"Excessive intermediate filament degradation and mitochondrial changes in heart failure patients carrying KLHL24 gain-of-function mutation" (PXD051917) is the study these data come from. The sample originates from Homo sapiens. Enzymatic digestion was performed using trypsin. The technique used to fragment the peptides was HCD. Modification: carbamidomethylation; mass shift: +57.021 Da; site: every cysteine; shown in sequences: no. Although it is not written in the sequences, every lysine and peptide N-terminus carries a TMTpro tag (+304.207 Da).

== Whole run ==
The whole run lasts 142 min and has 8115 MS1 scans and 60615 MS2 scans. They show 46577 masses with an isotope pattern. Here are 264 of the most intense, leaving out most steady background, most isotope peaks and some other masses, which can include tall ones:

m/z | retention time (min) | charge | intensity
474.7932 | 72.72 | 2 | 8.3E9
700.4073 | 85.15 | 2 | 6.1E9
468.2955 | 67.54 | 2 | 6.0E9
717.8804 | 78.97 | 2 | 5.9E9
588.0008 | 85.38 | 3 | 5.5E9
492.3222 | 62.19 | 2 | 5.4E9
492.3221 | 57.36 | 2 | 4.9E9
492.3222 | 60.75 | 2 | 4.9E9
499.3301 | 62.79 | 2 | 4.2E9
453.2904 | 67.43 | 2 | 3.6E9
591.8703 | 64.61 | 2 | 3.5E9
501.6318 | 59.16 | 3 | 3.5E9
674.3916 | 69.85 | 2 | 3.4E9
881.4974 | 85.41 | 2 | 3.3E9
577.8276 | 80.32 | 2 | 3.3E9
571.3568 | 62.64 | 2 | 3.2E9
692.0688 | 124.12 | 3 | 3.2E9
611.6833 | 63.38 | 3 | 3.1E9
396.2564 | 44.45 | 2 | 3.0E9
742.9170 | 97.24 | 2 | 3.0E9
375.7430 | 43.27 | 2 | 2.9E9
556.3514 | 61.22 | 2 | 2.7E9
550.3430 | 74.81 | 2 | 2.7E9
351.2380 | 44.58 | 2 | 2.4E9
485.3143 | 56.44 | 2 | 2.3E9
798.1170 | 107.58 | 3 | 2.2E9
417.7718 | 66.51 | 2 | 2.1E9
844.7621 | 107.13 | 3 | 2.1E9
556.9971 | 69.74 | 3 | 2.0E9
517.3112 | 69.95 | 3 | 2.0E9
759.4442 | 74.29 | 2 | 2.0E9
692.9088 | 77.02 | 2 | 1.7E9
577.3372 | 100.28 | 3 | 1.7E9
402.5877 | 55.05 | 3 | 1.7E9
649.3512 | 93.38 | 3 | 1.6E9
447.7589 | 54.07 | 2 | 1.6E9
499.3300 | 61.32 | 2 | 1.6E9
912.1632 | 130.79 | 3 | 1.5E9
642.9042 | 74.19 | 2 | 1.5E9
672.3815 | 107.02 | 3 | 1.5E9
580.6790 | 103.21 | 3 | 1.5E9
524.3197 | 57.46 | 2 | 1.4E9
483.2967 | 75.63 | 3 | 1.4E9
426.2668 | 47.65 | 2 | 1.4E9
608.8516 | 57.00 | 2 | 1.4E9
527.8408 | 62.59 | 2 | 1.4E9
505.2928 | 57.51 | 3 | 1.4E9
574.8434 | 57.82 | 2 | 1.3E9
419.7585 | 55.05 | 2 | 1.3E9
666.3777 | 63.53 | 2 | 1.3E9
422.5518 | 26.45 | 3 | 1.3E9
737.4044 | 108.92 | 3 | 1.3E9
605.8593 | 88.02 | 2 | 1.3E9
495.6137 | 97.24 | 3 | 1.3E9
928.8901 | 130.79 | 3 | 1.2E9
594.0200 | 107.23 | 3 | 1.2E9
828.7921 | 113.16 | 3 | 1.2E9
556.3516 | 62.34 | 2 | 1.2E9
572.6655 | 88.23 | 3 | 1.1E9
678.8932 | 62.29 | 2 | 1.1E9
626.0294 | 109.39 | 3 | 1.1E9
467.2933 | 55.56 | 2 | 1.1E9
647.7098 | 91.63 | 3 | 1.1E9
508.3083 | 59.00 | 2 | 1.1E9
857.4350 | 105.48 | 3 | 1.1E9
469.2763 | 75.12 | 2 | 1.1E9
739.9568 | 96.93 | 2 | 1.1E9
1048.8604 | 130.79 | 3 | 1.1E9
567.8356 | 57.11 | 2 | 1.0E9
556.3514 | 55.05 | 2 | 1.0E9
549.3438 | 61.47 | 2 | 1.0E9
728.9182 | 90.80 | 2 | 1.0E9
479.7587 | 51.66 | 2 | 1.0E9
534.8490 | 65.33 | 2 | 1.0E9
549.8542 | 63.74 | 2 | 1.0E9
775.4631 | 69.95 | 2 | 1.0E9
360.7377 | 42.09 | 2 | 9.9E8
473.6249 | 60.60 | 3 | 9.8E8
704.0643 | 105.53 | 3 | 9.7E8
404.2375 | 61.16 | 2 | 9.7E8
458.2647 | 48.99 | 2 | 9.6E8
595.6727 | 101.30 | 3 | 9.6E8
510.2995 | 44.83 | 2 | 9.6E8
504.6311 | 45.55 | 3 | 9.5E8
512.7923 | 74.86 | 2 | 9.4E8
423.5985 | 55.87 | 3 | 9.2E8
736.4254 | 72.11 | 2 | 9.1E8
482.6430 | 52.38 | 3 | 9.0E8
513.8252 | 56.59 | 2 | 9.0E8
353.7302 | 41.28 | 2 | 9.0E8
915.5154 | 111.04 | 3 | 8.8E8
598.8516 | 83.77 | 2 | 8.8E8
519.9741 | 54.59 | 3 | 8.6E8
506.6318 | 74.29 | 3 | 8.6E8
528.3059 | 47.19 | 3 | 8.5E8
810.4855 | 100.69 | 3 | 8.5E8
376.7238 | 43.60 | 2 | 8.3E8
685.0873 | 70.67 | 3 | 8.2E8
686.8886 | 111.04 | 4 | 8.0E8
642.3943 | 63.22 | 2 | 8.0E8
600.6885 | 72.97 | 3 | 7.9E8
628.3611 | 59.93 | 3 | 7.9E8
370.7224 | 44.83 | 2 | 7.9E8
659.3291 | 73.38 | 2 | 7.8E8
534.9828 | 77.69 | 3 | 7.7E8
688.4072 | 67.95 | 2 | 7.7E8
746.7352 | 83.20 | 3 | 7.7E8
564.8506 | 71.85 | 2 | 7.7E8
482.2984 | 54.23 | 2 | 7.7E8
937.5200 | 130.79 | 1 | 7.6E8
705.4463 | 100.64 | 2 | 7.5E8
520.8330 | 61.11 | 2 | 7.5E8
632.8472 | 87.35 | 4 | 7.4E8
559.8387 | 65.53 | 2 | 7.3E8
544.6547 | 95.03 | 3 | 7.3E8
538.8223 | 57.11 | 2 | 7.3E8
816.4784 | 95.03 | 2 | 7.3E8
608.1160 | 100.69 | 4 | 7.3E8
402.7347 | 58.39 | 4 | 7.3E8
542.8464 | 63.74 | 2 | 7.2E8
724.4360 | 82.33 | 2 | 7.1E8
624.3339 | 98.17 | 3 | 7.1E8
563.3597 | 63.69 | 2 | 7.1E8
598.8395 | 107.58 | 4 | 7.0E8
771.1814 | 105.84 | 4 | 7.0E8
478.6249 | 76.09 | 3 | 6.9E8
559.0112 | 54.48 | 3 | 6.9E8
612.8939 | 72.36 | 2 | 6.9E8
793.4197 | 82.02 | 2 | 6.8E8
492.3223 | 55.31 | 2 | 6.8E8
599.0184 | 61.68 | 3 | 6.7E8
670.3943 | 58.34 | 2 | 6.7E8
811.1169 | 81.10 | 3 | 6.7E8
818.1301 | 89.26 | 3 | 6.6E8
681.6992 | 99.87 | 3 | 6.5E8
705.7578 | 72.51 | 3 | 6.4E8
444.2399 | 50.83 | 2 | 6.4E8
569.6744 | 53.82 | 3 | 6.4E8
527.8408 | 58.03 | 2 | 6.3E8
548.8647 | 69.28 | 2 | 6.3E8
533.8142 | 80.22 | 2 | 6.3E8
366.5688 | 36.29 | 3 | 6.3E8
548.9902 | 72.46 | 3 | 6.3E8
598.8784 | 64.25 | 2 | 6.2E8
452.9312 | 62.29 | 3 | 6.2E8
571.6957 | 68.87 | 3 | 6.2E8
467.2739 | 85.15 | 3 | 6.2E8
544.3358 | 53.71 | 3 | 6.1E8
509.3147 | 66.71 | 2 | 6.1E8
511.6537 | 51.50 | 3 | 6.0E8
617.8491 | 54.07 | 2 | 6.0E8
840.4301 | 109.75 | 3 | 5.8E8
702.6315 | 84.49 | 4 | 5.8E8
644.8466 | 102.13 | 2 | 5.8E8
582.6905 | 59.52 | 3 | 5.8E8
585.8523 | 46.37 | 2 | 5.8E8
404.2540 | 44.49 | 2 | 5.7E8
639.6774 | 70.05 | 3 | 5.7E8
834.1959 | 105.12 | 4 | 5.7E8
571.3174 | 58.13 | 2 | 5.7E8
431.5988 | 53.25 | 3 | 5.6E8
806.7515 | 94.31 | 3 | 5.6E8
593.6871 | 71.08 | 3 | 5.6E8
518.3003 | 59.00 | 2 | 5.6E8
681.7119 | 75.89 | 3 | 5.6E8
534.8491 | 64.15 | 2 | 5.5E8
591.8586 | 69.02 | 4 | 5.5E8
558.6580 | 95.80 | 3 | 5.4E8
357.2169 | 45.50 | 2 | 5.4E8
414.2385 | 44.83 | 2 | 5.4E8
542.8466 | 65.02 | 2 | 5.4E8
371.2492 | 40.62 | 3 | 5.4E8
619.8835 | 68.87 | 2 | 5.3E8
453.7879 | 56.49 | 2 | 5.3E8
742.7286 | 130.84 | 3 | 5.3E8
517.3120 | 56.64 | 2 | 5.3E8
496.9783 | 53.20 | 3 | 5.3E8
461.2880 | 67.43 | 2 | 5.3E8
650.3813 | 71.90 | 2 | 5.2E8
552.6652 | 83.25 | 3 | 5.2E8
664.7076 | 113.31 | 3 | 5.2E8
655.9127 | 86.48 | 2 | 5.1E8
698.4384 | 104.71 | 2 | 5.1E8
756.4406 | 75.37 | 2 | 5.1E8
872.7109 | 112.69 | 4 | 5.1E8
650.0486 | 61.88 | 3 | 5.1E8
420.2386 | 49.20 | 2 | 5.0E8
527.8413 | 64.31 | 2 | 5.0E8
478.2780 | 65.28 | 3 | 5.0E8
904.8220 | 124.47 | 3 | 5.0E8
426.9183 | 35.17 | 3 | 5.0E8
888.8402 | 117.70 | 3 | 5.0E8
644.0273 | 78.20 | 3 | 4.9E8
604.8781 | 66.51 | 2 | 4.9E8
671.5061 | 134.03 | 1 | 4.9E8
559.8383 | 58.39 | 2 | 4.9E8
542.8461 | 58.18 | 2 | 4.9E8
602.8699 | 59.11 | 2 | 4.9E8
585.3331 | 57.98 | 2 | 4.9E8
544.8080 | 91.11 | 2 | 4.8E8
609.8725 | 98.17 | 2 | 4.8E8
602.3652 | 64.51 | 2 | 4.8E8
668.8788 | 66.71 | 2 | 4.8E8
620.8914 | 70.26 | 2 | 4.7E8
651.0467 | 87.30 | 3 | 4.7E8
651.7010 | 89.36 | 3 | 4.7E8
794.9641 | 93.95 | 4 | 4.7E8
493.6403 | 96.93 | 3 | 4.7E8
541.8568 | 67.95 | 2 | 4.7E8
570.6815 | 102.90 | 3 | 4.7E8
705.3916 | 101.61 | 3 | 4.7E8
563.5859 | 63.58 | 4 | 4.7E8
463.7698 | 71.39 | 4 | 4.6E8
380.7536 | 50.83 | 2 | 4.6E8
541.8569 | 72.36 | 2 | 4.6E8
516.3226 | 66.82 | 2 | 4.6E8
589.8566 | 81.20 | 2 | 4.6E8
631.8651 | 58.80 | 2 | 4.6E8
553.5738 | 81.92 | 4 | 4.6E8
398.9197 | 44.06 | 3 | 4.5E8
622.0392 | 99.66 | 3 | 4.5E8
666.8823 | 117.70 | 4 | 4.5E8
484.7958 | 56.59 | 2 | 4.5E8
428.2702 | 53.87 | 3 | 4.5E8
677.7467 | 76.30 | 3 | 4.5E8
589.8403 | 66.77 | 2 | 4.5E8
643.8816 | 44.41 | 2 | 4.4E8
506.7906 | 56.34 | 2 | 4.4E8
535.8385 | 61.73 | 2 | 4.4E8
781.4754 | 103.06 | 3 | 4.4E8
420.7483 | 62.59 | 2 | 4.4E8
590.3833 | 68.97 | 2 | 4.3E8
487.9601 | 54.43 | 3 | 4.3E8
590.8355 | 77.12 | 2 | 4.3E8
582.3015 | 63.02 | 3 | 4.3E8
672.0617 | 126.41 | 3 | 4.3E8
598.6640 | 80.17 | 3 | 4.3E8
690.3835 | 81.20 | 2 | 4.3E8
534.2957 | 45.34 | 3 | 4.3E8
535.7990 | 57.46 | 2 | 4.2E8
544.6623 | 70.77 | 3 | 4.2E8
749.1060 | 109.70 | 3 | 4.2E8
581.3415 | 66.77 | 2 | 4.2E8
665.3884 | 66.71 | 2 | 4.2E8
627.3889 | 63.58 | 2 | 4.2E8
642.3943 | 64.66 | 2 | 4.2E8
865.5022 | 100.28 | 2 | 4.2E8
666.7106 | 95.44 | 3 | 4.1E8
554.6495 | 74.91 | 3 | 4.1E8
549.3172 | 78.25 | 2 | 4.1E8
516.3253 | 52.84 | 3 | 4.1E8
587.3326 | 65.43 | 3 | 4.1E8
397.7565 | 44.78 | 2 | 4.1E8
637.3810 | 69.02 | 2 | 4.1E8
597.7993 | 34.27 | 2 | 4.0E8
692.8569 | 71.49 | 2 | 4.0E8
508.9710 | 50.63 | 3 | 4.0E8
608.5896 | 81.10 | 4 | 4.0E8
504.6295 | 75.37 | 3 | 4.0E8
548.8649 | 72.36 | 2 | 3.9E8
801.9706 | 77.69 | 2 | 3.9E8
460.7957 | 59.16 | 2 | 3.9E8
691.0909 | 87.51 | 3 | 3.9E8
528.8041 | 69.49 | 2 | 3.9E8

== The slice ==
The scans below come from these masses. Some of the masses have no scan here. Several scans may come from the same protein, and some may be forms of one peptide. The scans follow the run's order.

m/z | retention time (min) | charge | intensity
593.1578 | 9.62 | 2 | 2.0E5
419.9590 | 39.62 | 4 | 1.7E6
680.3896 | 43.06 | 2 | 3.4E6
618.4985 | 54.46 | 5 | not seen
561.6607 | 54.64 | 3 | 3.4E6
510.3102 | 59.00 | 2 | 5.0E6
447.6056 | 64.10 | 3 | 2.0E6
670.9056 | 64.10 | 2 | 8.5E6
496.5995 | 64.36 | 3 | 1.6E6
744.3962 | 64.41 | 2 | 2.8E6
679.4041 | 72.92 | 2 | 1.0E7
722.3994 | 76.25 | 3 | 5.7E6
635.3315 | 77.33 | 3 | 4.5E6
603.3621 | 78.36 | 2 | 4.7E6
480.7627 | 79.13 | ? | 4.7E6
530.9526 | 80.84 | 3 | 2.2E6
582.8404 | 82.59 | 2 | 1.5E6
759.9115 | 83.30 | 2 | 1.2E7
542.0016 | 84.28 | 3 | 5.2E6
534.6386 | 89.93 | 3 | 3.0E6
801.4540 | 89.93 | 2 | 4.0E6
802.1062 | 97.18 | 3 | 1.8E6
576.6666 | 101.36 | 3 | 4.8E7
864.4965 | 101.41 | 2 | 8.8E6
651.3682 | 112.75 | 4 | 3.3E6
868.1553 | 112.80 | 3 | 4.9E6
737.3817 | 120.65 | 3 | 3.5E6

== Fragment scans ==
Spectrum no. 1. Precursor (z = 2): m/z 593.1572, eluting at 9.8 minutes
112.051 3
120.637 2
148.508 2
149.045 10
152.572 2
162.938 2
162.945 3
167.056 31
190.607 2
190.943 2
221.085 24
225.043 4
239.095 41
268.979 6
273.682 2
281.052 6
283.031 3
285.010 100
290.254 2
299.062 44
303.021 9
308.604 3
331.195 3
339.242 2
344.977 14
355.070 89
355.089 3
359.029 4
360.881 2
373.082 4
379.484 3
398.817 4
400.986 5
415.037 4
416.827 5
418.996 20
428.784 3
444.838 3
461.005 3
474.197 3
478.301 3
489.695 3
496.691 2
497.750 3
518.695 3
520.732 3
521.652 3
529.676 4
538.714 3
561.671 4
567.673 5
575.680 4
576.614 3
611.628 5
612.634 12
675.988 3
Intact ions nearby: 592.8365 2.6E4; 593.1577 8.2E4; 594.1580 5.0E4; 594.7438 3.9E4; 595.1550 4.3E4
Peptide: unknown

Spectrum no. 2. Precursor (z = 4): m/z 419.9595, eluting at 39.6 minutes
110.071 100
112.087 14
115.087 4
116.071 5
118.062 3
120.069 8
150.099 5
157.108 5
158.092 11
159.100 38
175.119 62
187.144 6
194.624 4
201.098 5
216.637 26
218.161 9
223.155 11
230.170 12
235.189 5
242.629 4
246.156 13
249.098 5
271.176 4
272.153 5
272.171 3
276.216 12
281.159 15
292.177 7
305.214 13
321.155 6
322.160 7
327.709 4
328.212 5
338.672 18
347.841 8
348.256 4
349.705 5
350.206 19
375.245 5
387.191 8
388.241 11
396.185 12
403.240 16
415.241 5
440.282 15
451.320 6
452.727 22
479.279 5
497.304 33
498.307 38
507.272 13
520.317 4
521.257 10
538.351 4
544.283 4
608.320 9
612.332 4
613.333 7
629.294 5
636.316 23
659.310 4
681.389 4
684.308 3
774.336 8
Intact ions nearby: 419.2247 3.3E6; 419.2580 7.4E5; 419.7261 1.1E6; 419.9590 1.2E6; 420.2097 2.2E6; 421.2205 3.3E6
Peptide: DSEHIDDETRR [0.99]
Fragment ions: 175.12 (y1); 216.64 (y3++); 281.16 (y4++); 338.67 (y5++); 396.19 (y6++); 452.73 (y7++); 521.26 (y8++); 347.84 (y8+++); 629.29 (y10++); 507.27 (b2); 636.32 (b3); 387.19 (b4++); 157.11 (y1-H2O); 158.09 (y1-NH3); 415.24 (y3-NH3); 544.28 (y4-NH3); 272.15 (y4-H2O++); 659.31 (y5-NH3); 774.34 (y6-NH3); 479.28 (a2); 608.32 (a3); 110.07 (imm H); 112.09 (imm R-NH3); 305.21 (whole tag)

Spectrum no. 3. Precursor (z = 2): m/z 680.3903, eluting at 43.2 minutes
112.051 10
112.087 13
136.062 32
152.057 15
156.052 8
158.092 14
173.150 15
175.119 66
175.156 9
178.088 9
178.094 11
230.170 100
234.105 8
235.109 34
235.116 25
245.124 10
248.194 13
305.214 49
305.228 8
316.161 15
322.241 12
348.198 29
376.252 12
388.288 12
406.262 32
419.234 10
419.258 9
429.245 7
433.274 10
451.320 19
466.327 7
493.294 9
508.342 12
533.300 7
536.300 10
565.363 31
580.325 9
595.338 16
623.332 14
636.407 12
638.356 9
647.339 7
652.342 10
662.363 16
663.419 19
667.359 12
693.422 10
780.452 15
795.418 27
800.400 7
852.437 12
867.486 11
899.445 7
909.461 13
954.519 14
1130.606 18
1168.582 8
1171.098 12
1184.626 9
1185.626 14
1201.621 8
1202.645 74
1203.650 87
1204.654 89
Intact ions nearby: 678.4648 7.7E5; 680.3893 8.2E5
Peptide: TSSSQGGK [0.99]
Fragment ions: 451.32 (y1); 508.34 (y2); 565.36 (y3); 693.42 (y4); 780.45 (y5); 867.49 (y6); 954.52 (y7); 406.26 (b1); 493.29 (b2); 580.33 (b3); 667.36 (b4); 795.42 (b5); 852.44 (b6); 909.46 (b7); 305.21 (whole tag)

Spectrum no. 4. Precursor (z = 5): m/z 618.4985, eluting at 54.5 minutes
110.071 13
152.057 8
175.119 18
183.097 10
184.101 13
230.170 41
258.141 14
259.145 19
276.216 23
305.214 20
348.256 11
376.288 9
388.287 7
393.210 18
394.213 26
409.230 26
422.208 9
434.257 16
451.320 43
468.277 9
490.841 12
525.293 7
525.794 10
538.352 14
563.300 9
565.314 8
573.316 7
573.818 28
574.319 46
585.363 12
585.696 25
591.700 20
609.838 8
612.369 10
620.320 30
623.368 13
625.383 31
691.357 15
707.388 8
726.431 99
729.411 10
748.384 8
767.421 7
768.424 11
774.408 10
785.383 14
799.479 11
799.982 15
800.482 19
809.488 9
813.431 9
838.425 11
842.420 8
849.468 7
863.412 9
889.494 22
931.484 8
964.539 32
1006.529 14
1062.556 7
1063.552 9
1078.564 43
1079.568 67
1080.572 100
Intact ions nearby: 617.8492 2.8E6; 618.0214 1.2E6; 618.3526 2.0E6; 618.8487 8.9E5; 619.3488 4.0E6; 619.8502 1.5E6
Peptide: EEGAQTLEEDRAQTPHEDGGPQPHR [0.90]
Fragment ions: 175.12 (y1); 409.23 (y3); 748.38 (y7); 863.41 (y8); 434.26 (b1); 563.30 (b2); 620.32 (b3); 691.36 (b4); 110.07 (imm H); 305.21 (whole tag)

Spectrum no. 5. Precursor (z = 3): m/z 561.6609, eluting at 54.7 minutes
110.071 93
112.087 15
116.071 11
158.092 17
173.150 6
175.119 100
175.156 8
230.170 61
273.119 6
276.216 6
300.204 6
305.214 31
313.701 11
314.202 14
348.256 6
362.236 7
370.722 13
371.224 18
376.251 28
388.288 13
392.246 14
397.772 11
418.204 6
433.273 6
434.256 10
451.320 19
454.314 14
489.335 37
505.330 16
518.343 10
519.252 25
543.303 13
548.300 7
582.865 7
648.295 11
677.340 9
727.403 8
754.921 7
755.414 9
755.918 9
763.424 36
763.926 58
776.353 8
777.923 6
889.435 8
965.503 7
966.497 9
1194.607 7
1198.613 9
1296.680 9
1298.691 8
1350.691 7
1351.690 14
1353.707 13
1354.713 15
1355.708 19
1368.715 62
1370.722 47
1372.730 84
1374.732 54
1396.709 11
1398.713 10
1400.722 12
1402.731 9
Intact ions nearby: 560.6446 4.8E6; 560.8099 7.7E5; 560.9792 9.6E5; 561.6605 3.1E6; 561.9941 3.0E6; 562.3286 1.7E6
Peptide: GKLQETQDR [0.99]
Fragment ions: 175.12 (y1); 418.20 (y3); 519.25 (y4); 648.30 (y5); 776.35 (y6); 889.44 (y7); 362.24 (b1); 397.77 (b2++); 454.31 (b3++); 518.34 (b4++); 582.87 (b5++); 158.09 (y1-NH3); 273.12 (y2-NH3); 112.09 (imm R-NH3); 305.21 (whole tag)

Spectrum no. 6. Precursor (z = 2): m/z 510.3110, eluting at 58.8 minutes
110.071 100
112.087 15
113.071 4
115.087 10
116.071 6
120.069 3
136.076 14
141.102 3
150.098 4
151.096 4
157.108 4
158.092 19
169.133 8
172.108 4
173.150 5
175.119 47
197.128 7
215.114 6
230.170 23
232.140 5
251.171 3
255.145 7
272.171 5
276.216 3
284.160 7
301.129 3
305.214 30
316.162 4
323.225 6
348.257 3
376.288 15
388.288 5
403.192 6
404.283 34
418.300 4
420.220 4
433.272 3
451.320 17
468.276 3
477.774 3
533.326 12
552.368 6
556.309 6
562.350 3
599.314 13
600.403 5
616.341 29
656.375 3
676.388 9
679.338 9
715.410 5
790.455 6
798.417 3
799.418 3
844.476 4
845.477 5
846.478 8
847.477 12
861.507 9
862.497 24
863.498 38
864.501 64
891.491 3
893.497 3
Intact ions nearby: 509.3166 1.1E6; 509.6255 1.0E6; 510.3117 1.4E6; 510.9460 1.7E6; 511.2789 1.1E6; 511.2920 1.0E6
Peptide: VPVSTGR [0.95]
Fragment ions: 175.12 (y1); 232.14 (y2); 420.22 (y4); 616.34 (y6); 404.28 (b1); 600.40 (b3); 157.11 (y1-H2O); 158.09 (y1-NH3); 215.11 (y2-NH3); 316.16 (y3-NH3); 403.19 (y4-NH3); 599.31 (y6-NH3); 376.29 (a1); 284.16 (internal PVS); 112.09 (imm R-NH3); 305.21 (whole tag)

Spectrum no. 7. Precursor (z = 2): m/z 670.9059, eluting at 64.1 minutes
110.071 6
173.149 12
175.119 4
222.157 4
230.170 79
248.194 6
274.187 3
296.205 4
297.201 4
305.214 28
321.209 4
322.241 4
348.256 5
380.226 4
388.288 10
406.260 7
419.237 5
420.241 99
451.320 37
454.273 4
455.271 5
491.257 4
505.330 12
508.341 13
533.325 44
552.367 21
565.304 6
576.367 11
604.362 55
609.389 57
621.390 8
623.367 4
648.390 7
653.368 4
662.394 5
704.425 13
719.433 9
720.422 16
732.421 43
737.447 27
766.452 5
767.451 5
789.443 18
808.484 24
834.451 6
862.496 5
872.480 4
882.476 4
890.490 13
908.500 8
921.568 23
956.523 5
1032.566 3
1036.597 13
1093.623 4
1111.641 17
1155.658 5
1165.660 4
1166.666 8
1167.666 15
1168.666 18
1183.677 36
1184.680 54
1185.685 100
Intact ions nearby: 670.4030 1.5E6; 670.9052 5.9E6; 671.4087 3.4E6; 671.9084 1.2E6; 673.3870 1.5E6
Peptide: DLAQGTK [0.60]; DIAQGTK [0.40]
I/L variants: identical fragment masses.
Fragment ions, taking the likeliest candidate: 451.32 (y1); 552.37 (y2); 609.39 (y3); 737.45 (y4); 808.48 (y5); 921.57 (y6); 420.24 (b1); 533.33 (b2); 604.36 (b3); 732.42 (b4); 789.44 (b5); 890.49 (b6); 719.43 (y4-H2O); 720.42 (y4-NH3); 872.48 (b6-H2O); 505.33 (a2); 576.37 (a3); 704.43 (a4); 862.50 (a6); 662.39 (precursor-NH3++); 305.21 (whole tag)

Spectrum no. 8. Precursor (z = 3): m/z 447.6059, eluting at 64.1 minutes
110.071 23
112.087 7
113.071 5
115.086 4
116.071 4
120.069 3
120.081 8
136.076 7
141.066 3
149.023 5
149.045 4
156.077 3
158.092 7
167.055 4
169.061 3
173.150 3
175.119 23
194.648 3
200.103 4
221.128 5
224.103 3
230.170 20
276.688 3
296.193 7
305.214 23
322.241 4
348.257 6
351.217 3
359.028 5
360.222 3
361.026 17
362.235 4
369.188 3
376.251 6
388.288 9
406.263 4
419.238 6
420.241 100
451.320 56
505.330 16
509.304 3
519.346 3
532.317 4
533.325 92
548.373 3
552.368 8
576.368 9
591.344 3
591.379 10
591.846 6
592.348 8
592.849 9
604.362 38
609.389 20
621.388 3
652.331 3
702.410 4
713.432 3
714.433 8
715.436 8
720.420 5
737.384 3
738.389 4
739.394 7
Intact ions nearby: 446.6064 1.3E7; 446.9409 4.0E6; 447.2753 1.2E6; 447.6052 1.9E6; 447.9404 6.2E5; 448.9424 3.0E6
Peptide: DLAQGTK [0.60]; DIAQGTK [0.40]
I/L variants: identical fragment masses.
Fragment ions, taking the likeliest candidate: 451.32 (y1); 552.37 (y2); 276.69 (y2++); 609.39 (y3); 420.24 (b1); 533.33 (b2); 604.36 (b3); 591.38 (y3-H2O); 296.19 (y3-H2O++); 720.42 (y4-NH3); 360.22 (y4-H2O++); 505.33 (a2); 576.37 (a3); 200.10 (internal AQ); 305.21 (whole tag)

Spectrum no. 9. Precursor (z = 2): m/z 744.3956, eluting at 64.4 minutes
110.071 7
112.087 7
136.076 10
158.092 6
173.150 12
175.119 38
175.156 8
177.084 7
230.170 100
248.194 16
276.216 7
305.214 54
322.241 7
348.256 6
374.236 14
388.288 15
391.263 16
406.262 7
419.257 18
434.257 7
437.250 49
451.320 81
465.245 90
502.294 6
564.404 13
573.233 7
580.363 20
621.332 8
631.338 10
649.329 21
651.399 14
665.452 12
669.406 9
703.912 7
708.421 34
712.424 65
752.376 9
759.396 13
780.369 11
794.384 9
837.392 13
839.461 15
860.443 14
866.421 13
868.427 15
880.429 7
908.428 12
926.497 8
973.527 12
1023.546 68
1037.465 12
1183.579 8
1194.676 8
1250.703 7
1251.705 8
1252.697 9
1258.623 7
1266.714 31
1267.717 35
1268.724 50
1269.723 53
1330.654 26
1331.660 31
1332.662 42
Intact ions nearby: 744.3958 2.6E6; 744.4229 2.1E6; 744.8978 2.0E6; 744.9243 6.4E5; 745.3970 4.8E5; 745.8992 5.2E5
Peptide: CPSMGAEK [0.99]
Fragment ions: 451.32 (y1); 580.36 (y2); 651.40 (y3); 708.42 (y4); 839.46 (y5); 926.50 (y6); 1023.55 (y7); 465.25 (b1); 649.33 (b3); 780.37 (b4); 837.39 (b5); 908.43 (b6); 1037.47 (b7); 437.25 (a1); 621.33 (a3); 752.38 (a4); 880.43 (a6); 573.23 (internal PSMGAE); 305.21 (whole tag)

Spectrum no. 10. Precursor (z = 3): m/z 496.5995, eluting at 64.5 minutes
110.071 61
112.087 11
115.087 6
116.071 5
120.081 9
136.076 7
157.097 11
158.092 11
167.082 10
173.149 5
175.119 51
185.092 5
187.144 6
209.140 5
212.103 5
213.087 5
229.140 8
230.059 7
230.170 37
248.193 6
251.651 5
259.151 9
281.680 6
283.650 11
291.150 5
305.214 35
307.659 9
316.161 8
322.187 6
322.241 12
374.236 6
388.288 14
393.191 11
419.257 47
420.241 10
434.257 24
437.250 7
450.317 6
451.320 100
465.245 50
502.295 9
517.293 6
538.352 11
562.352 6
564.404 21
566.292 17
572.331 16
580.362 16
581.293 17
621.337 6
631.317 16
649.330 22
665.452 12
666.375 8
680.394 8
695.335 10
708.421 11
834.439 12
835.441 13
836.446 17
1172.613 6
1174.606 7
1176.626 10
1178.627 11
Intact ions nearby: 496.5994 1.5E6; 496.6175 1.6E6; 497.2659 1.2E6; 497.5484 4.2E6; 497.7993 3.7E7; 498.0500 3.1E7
The same neutral mass as scan 9, at another charge and at about the same time. Shared peaks include that scan's b1, b3, y1, y2 and y4.
Peptide: CPSMGAEK [0.99]
Fragment ions: 451.32 (y1); 580.36 (y2); 708.42 (y4); 465.25 (b1); 649.33 (b3); 562.35 (y2-H2O); 281.68 (y2-H2O++); 631.32 (b3-H2O); 437.25 (a1); 621.34 (a3); 305.21 (whole tag)

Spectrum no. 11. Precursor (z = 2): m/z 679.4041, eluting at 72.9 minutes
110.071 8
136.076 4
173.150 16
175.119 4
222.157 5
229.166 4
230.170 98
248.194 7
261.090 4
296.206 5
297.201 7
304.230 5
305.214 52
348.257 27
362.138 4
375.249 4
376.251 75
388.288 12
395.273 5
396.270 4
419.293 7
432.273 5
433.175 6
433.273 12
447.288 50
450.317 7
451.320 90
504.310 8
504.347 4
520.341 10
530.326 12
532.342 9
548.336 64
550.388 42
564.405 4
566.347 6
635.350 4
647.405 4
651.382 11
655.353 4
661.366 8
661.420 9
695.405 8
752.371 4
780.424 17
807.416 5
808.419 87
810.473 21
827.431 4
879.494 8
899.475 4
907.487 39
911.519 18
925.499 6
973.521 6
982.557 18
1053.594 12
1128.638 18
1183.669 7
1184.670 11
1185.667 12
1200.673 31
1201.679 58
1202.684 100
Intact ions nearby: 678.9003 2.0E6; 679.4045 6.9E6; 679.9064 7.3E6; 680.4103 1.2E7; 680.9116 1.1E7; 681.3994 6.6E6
Peptide: AATMEVK [0.95]
Fragment ions: 451.32 (y1); 550.39 (y2); 810.47 (y4); 911.52 (y5); 982.56 (y6); 376.25 (b1); 447.29 (b2); 548.34 (b3); 808.42 (b5); 907.49 (b6); 661.42 (y3-H2O); 530.33 (b3-H2O); 661.37 (b4-H2O); 348.26 (a1); 419.29 (a2); 520.34 (a3); 780.42 (a5); 879.49 (a6); 261.09 (internal ME); 362.14 (internal TME); 433.18 (internal ATME); 305.21 (whole tag)

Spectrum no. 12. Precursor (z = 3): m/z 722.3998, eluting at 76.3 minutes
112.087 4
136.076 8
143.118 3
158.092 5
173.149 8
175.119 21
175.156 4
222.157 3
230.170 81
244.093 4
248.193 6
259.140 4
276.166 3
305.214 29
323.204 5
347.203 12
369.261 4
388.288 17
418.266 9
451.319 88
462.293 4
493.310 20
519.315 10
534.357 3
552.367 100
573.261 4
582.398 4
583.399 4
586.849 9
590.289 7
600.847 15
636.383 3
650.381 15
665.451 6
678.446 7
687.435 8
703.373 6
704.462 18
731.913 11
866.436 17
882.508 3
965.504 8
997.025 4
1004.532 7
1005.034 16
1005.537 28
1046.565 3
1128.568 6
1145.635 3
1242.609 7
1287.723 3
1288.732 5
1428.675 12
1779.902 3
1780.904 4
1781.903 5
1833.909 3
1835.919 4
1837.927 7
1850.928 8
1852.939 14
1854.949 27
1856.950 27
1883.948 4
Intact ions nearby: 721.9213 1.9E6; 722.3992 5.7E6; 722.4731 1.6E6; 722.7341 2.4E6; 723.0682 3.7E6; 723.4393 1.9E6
Peptide: KGENYVYINEATR [0.99]
Fragment ions: 175.12 (y1); 276.17 (y2); 347.20 (y3); 590.29 (y5); 703.37 (y6); 866.44 (y7); 965.50 (y8); 1128.57 (y9); 1242.61 (y10); 1428.68 (y12); 369.26 (b1++); 462.29 (b3++); 519.32 (b4++); 600.85 (b5++); 650.38 (b6++); 731.91 (b7++); 158.09 (y1-NH3); 259.14 (y2-NH3); 573.26 (y5-NH3); 112.09 (imm R-NH3); 136.08 (imm Y); 305.21 (whole tag)

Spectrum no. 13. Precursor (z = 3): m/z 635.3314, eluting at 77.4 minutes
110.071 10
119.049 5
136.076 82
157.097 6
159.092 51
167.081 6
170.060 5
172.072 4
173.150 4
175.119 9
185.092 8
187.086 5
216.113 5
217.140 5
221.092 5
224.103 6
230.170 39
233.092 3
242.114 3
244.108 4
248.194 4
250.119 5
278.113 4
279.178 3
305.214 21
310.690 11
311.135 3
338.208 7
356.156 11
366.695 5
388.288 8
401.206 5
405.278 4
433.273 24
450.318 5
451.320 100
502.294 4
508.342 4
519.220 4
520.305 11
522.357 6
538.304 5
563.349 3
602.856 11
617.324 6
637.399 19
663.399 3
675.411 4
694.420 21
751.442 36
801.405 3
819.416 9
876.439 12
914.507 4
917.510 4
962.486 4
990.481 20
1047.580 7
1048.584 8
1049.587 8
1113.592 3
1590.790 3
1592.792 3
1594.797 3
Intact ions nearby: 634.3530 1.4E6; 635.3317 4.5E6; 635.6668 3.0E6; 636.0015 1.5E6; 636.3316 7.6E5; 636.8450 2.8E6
Peptide: QSDPSGNYGGWK [0.99]
Fragment ions: 451.32 (y1); 637.40 (y2); 694.42 (y3); 751.44 (y4); 914.51 (y5); 433.27 (b1); 520.31 (b2); 819.42 (b5); 876.44 (b6); 990.48 (b7); 310.69 (y2-NH3++); 502.29 (b2-H2O); 617.32 (b3-H2O); 801.41 (b5-H2O); 405.28 (a1); 962.49 (a7); 157.10 (internal PS-CO); 167.08 (internal PS-H2O); 172.07 (internal GN); 185.09 (internal PS); 216.11 (internal GW-CO); 221.09 (internal YG); 224.10 (internal PSG-H2O); 242.11 (internal PSG); 244.11 (internal GW); 250.12 (internal NY-CO); 278.11 (internal NY); 356.16 (internal PSGN); 519.22 (internal PSGNY); 136.08 (imm Y); 159.09 (imm W); 305.21 (whole tag)

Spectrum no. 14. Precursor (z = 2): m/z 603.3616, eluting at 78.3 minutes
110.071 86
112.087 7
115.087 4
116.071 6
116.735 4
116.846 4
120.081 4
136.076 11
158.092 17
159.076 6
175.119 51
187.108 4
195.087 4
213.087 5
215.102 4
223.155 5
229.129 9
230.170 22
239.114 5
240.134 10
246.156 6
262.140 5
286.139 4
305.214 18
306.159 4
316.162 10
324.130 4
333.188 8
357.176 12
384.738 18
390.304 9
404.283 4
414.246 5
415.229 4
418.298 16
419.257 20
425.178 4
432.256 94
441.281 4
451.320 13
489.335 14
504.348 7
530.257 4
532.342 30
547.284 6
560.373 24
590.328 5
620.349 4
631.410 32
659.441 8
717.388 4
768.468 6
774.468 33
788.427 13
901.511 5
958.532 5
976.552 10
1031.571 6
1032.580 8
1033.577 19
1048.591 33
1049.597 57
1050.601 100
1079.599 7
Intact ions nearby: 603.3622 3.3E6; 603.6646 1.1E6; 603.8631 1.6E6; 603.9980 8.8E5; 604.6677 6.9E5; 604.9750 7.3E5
Peptide: LAAVDVSAR [0.99]
Fragment ions: 175.12 (y1); 246.16 (y2); 333.19 (y3); 432.26 (y4); 547.28 (y5); 717.39 (y7); 788.43 (y8); 418.30 (b1); 489.34 (b2); 560.37 (b3); 659.44 (b4); 774.47 (b5); 158.09 (y1-NH3); 229.13 (y2-NH3); 316.16 (y3-NH3); 414.25 (y4-H2O); 415.23 (y4-NH3); 530.26 (y5-NH3); 390.30 (a1); 286.14 (internal AVD); 357.18 (internal AAVD); 112.09 (imm R-NH3); 305.21 (whole tag)

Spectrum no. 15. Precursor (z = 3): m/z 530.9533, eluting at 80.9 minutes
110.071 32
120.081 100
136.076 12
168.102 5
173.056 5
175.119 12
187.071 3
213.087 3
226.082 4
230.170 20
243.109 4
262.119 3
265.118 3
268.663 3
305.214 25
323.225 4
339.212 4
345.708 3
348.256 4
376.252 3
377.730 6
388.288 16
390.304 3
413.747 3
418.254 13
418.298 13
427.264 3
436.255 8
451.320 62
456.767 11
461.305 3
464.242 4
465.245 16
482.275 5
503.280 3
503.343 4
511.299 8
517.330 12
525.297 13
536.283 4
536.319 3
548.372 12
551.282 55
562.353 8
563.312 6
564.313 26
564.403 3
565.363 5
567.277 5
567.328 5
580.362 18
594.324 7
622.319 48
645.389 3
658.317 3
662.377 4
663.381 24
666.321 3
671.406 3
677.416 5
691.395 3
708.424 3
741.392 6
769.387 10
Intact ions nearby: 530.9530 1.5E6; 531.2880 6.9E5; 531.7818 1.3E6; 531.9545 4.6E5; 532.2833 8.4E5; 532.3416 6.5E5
Peptide: MDAFNQEK [0.99]
Fragment ions: 451.32 (y1); 580.36 (y2); 708.42 (y3); 436.26 (b1); 551.28 (b2); 622.32 (b3); 769.39 (b4); 562.35 (y2-H2O); 691.40 (y3-NH3); 345.71 (y3-H2O++); 594.32 (a3); 741.39 (a4); 187.07 (internal DA); 243.11 (internal NQ); 262.12 (internal FN); 120.08 (imm F); 305.21 (whole tag)

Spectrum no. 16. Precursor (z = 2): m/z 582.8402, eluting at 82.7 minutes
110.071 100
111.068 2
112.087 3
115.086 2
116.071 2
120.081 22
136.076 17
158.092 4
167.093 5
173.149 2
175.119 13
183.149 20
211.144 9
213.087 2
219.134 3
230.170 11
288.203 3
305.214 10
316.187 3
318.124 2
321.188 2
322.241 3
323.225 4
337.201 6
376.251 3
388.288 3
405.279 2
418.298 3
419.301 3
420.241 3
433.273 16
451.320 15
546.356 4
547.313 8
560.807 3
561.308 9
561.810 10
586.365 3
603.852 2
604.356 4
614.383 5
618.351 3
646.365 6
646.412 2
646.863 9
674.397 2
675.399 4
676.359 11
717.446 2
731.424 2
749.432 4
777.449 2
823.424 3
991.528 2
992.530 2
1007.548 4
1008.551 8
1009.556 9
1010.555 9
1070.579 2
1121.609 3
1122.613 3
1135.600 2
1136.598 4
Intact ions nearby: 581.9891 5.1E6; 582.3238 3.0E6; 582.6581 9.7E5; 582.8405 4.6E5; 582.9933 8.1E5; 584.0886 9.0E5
Peptide: ELVALCR [0.90]
Fragment ions: 175.12 (y1); 731.42 (y6); 646.41 (b3); 717.45 (b4); 158.09 (y1-NH3); 318.12 (y2-NH3); 112.09 (imm R-NH3); 305.21 (whole tag)

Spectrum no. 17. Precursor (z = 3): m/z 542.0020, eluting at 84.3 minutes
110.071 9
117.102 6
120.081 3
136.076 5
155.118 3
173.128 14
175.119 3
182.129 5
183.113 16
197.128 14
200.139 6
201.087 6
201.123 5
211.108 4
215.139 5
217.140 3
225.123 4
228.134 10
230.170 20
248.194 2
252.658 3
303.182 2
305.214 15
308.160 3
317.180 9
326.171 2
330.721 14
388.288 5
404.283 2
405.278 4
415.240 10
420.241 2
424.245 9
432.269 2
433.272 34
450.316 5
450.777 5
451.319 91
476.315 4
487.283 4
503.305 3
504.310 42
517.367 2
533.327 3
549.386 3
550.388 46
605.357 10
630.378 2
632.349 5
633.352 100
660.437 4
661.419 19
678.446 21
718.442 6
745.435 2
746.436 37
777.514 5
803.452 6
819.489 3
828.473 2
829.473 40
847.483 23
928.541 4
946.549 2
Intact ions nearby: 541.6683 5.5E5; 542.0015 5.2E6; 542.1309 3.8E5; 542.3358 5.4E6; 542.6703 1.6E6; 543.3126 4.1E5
Peptide: QAELTVQVK [0.99]
Fragment ions: 451.32 (y1); 550.39 (y2); 678.45 (y3); 777.51 (y4); 433.27 (b1); 504.31 (b2); 633.35 (b3); 746.44 (b4); 847.48 (b5); 946.55 (b6); 660.44 (y3-H2O); 661.42 (y3-NH3); 487.28 (b2-NH3); 829.47 (b5-H2O); 928.54 (b6-H2O); 405.28 (a1); 476.32 (a2); 605.36 (a3); 718.44 (a4); 819.49 (a5); 173.13 (internal TV-CO); 183.11 (internal TV-H2O); 197.13 (internal LT-H2O); 200.14 (internal VQ-CO); 201.09 (internal AE); 201.12 (internal TV); 215.14 (internal LT); 228.13 (internal VQ); 305.21 (whole tag)

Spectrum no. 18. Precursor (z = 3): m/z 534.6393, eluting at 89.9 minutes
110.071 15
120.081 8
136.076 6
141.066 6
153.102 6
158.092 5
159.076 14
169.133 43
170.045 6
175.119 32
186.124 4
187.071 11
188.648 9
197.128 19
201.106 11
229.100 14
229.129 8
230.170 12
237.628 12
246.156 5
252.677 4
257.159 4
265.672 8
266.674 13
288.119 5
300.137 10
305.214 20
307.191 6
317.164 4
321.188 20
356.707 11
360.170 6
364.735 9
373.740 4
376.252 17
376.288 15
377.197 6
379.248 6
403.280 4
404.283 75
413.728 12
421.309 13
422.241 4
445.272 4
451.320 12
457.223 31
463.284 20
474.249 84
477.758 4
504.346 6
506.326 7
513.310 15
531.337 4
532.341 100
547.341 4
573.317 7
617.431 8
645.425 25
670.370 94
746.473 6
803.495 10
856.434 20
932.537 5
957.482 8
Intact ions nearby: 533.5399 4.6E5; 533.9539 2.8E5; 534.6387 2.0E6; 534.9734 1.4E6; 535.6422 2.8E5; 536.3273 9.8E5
Peptide: VQLTGEPVPMAR [0.99]
Fragment ions: 175.12 (y1); 246.16 (y2); 377.20 (y3); 474.25 (y4); 237.63 (y4++); 573.32 (y5); 670.37 (y6); 856.43 (y8); 957.48 (y9); 404.28 (b1); 532.34 (b2); 645.43 (b3); 746.47 (b4); 803.50 (b5); 932.54 (b6); 158.09 (y1-NH3); 229.13 (y2-NH3); 360.17 (y3-NH3); 457.22 (y4-NH3); 376.29 (a1); 504.35 (a2); 617.43 (a3); 141.07 (internal TG-H2O); 159.08 (internal TG); 169.13 (internal PV-CO); 187.07 (internal GE); 197.13 (internal PV); 201.11 (internal PM-CO); 229.10 (internal PM); 288.12 (internal TGE); 300.14 (internal PMA); 305.21 (whole tag)

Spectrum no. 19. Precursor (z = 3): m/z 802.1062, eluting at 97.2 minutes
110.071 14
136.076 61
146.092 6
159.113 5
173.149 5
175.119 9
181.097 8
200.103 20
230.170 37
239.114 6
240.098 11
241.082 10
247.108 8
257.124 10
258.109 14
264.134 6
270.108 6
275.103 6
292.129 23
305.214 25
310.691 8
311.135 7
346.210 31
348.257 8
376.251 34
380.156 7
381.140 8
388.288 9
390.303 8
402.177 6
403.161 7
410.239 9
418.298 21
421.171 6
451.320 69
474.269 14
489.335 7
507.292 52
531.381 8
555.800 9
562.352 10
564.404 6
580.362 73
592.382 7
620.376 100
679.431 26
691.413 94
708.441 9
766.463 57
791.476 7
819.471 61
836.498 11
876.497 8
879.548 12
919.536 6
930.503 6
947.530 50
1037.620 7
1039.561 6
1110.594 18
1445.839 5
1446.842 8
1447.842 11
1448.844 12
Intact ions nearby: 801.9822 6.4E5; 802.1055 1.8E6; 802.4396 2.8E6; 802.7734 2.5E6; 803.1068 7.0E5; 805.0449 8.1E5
Peptide: AMLAQQYQEGTLSVEK [0.99]
Fragment ions: 451.32 (y1); 580.36 (y2); 679.43 (y3); 766.46 (y4); 879.55 (y5); 1037.62 (y7); 376.25 (b1); 507.29 (b2); 620.38 (b3); 691.41 (b4); 819.47 (b5); 947.53 (b6); 1110.59 (b7); 562.35 (y2-H2O); 930.50 (b6-NH3); 348.26 (a1); 592.38 (a3); 791.48 (a5); 919.54 (a6); 200.10 (internal AQ); 240.10 (internal QE-H2O); 257.12 (internal QQ); 258.11 (internal QE); 264.13 (internal QY-CO); 292.13 (internal QY); 403.16 (internal YQE-H2O); 421.17 (internal YQE); 136.08 (imm Y); 305.21 (whole tag)

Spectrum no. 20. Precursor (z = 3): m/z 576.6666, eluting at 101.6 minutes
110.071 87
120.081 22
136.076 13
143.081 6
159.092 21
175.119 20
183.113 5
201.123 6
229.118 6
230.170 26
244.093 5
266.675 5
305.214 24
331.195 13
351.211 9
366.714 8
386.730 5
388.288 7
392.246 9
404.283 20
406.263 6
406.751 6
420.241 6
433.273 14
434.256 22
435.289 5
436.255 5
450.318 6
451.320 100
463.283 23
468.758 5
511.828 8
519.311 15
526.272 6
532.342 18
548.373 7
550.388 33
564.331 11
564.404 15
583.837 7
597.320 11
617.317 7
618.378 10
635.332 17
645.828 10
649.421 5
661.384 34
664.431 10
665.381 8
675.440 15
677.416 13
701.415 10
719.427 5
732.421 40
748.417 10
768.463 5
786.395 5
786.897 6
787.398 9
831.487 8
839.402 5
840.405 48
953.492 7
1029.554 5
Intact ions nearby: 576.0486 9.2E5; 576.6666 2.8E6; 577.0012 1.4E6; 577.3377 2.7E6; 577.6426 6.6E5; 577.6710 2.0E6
Peptide: VQEAVESMVK [0.99]
Fragment ions: 451.32 (y1); 550.39 (y2); 768.46 (y4); 404.28 (b1); 532.34 (b2); 661.38 (b3); 732.42 (b4); 831.49 (b5); 1029.55 (b7-H2O); 305.21 (whole tag)

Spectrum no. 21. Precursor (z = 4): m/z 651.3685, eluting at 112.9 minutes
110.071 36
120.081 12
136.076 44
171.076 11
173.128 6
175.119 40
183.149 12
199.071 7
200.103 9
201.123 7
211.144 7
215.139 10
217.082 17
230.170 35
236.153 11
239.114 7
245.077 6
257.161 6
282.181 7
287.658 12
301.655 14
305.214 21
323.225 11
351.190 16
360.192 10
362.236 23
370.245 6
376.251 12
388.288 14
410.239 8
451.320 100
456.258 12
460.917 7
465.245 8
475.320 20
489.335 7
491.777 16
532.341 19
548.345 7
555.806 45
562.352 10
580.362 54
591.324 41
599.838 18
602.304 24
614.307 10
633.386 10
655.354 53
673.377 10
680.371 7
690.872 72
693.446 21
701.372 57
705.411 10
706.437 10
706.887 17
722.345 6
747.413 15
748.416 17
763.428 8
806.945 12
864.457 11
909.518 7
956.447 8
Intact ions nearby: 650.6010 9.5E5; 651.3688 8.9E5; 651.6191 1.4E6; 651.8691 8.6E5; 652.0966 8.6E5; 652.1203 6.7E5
Peptide: CHVPLAQAQALVTSELEK [0.99]
Fragment ions: 451.32 (y1); 580.36 (y2); 693.45 (y3); 909.52 (y5); 465.25 (b1); 602.30 (b2); 301.66 (b2++); 701.37 (b3); 351.19 (b3++); 456.26 (b5++); 491.78 (b6++); 555.81 (b7++); 591.32 (b8++); 655.35 (b9++); 690.87 (b10++); 747.41 (b11++); 562.35 (y2-H2O); 673.38 (a3); 173.13 (internal VT-CO); 183.15 (internal PL-CO); 199.07 (internal SE-H2O); 200.10 (internal AQ); 201.12 (internal VT); 211.14 (internal PL); 217.08 (internal SE); 282.18 (internal PLA); 410.24 (internal PLAQ); 110.07 (imm H); 305.21 (whole tag)

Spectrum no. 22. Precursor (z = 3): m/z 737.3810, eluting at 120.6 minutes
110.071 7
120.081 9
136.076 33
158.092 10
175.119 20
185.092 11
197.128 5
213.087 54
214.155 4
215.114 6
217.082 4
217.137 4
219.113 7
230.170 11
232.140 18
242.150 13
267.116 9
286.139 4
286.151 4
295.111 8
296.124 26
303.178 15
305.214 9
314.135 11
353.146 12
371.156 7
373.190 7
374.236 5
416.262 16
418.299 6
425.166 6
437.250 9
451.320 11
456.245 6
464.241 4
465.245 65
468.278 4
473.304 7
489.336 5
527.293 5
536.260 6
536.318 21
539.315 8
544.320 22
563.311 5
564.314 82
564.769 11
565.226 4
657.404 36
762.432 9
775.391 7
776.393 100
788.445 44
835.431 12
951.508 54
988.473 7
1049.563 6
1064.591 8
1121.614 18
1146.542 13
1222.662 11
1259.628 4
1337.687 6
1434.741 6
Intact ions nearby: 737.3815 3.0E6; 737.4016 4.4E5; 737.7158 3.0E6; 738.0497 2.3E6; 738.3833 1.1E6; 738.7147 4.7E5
Peptide: CVPDPDTGLYMLQLAGR [0.99]
Fragment ions: 175.12 (y1); 232.14 (y2); 303.18 (y3); 416.26 (y4); 544.32 (y5); 657.40 (y6); 788.45 (y7); 951.51 (y8); 1064.59 (y9); 1121.61 (y10); 1222.66 (y11); 1337.69 (y12); 1434.74 (y13); 775.39 (y14++); 465.25 (b1); 564.31 (b2); 776.39 (b4); 988.47 (b6); 1146.54 (b8); 1259.63 (b9); 158.09 (y1-NH3); 215.11 (y2-NH3); 286.15 (y3-NH3); 527.29 (y5-NH3); 437.25 (a1); 536.32 (a2); 185.09 (internal PD-CO); 197.13 (internal VP); 213.09 (internal PD); 214.16 (internal LQ-CO); 217.08 (internal DT); 242.15 (internal LQ); 267.12 (internal YM-CO); 295.11 (internal YM); 296.12 (internal PDT-H2O); 314.14 (internal PDT); 371.16 (internal PDTG); 373.19 (internal MLQ); 425.17 (internal PDPD); 136.08 (imm Y); 305.21 (whole tag)

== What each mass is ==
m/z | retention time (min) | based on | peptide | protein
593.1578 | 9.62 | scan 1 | unknown | -
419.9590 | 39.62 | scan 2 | DSEHIDDETRR | EPPK1
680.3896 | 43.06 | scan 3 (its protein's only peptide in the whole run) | TSSSQGGK | SDHAF4 (rests on one peptide)
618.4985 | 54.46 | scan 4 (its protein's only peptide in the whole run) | EEGAQTLEEDRAQTPHEDGGPQPHR | TRIM56 (rests on one peptide)
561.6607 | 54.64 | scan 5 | GKLQETQDR | TAF7
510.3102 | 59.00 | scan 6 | VPVSTGR | EPPK1
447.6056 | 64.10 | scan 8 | DLAQGTK (I or L uncertain) | EPPK1 (or a close relative)
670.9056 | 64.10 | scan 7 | DLAQGTK (I or L uncertain) | EPPK1 (or a close relative)
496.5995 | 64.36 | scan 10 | CPSMGAEK | NMT1
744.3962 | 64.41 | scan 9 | CPSMGAEK | NMT1
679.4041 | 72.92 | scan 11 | AATMEVK | EPPK1
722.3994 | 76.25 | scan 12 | KGENYVYINEATR | EPPK1
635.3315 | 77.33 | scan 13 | QSDPSGNYGGWK | PSMA4
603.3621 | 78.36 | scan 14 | LAAVDVSAR | EPPK1
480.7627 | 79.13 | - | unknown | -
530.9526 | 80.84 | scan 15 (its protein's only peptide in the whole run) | MDAFNQEK | BIN3 (rests on one peptide)
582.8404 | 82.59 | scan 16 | ELVALCR | EPPK1
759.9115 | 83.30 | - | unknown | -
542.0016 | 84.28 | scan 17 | QAELTVQVK | PVR
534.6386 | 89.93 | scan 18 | VQLTGEPVPMAR | PVR
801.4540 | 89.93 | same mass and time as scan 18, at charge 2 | VQLTGEPVPMAR | PVR
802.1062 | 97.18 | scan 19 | AMLAQQYQEGTLSVEK | EPPK1
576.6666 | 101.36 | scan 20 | VQEAVESMVK | FAM136A
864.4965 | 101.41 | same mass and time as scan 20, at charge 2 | VQEAVESMVK | FAM136A
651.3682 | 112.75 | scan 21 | CHVPLAQAQALVTSELEK | FAM136A
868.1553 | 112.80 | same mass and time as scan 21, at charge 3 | CHVPLAQAQALVTSELEK | FAM136A
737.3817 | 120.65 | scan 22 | CVPDPDTGLYMLQLAGR | EPPK1

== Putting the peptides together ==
- Scans 2, 6, 7, 8, 11, 12, 14, 16, 19 and 22: 9 peptides of Epiplakin (EPPK1, P58107). These scans cover residues 266-274, 525-540, 1455-1461, 1485-1491, 1762-1774, 2091-2101, 2404-2420, 2519-2525 and 2735-2741 of its 5088 residues. 1 of the peptides could also come from a close relative.
- Scans 17 and 18: 2 peptides of Poliovirus receptor (PVR, P15151). These scans cover residues 154-165 and 322-330 of its 417 residues.
- Scans 20 and 21: 2 peptides of Protein FAM136A (FAM136A, Q96C01). These scans cover residues 9-18 and 57-74 of its 138 residues.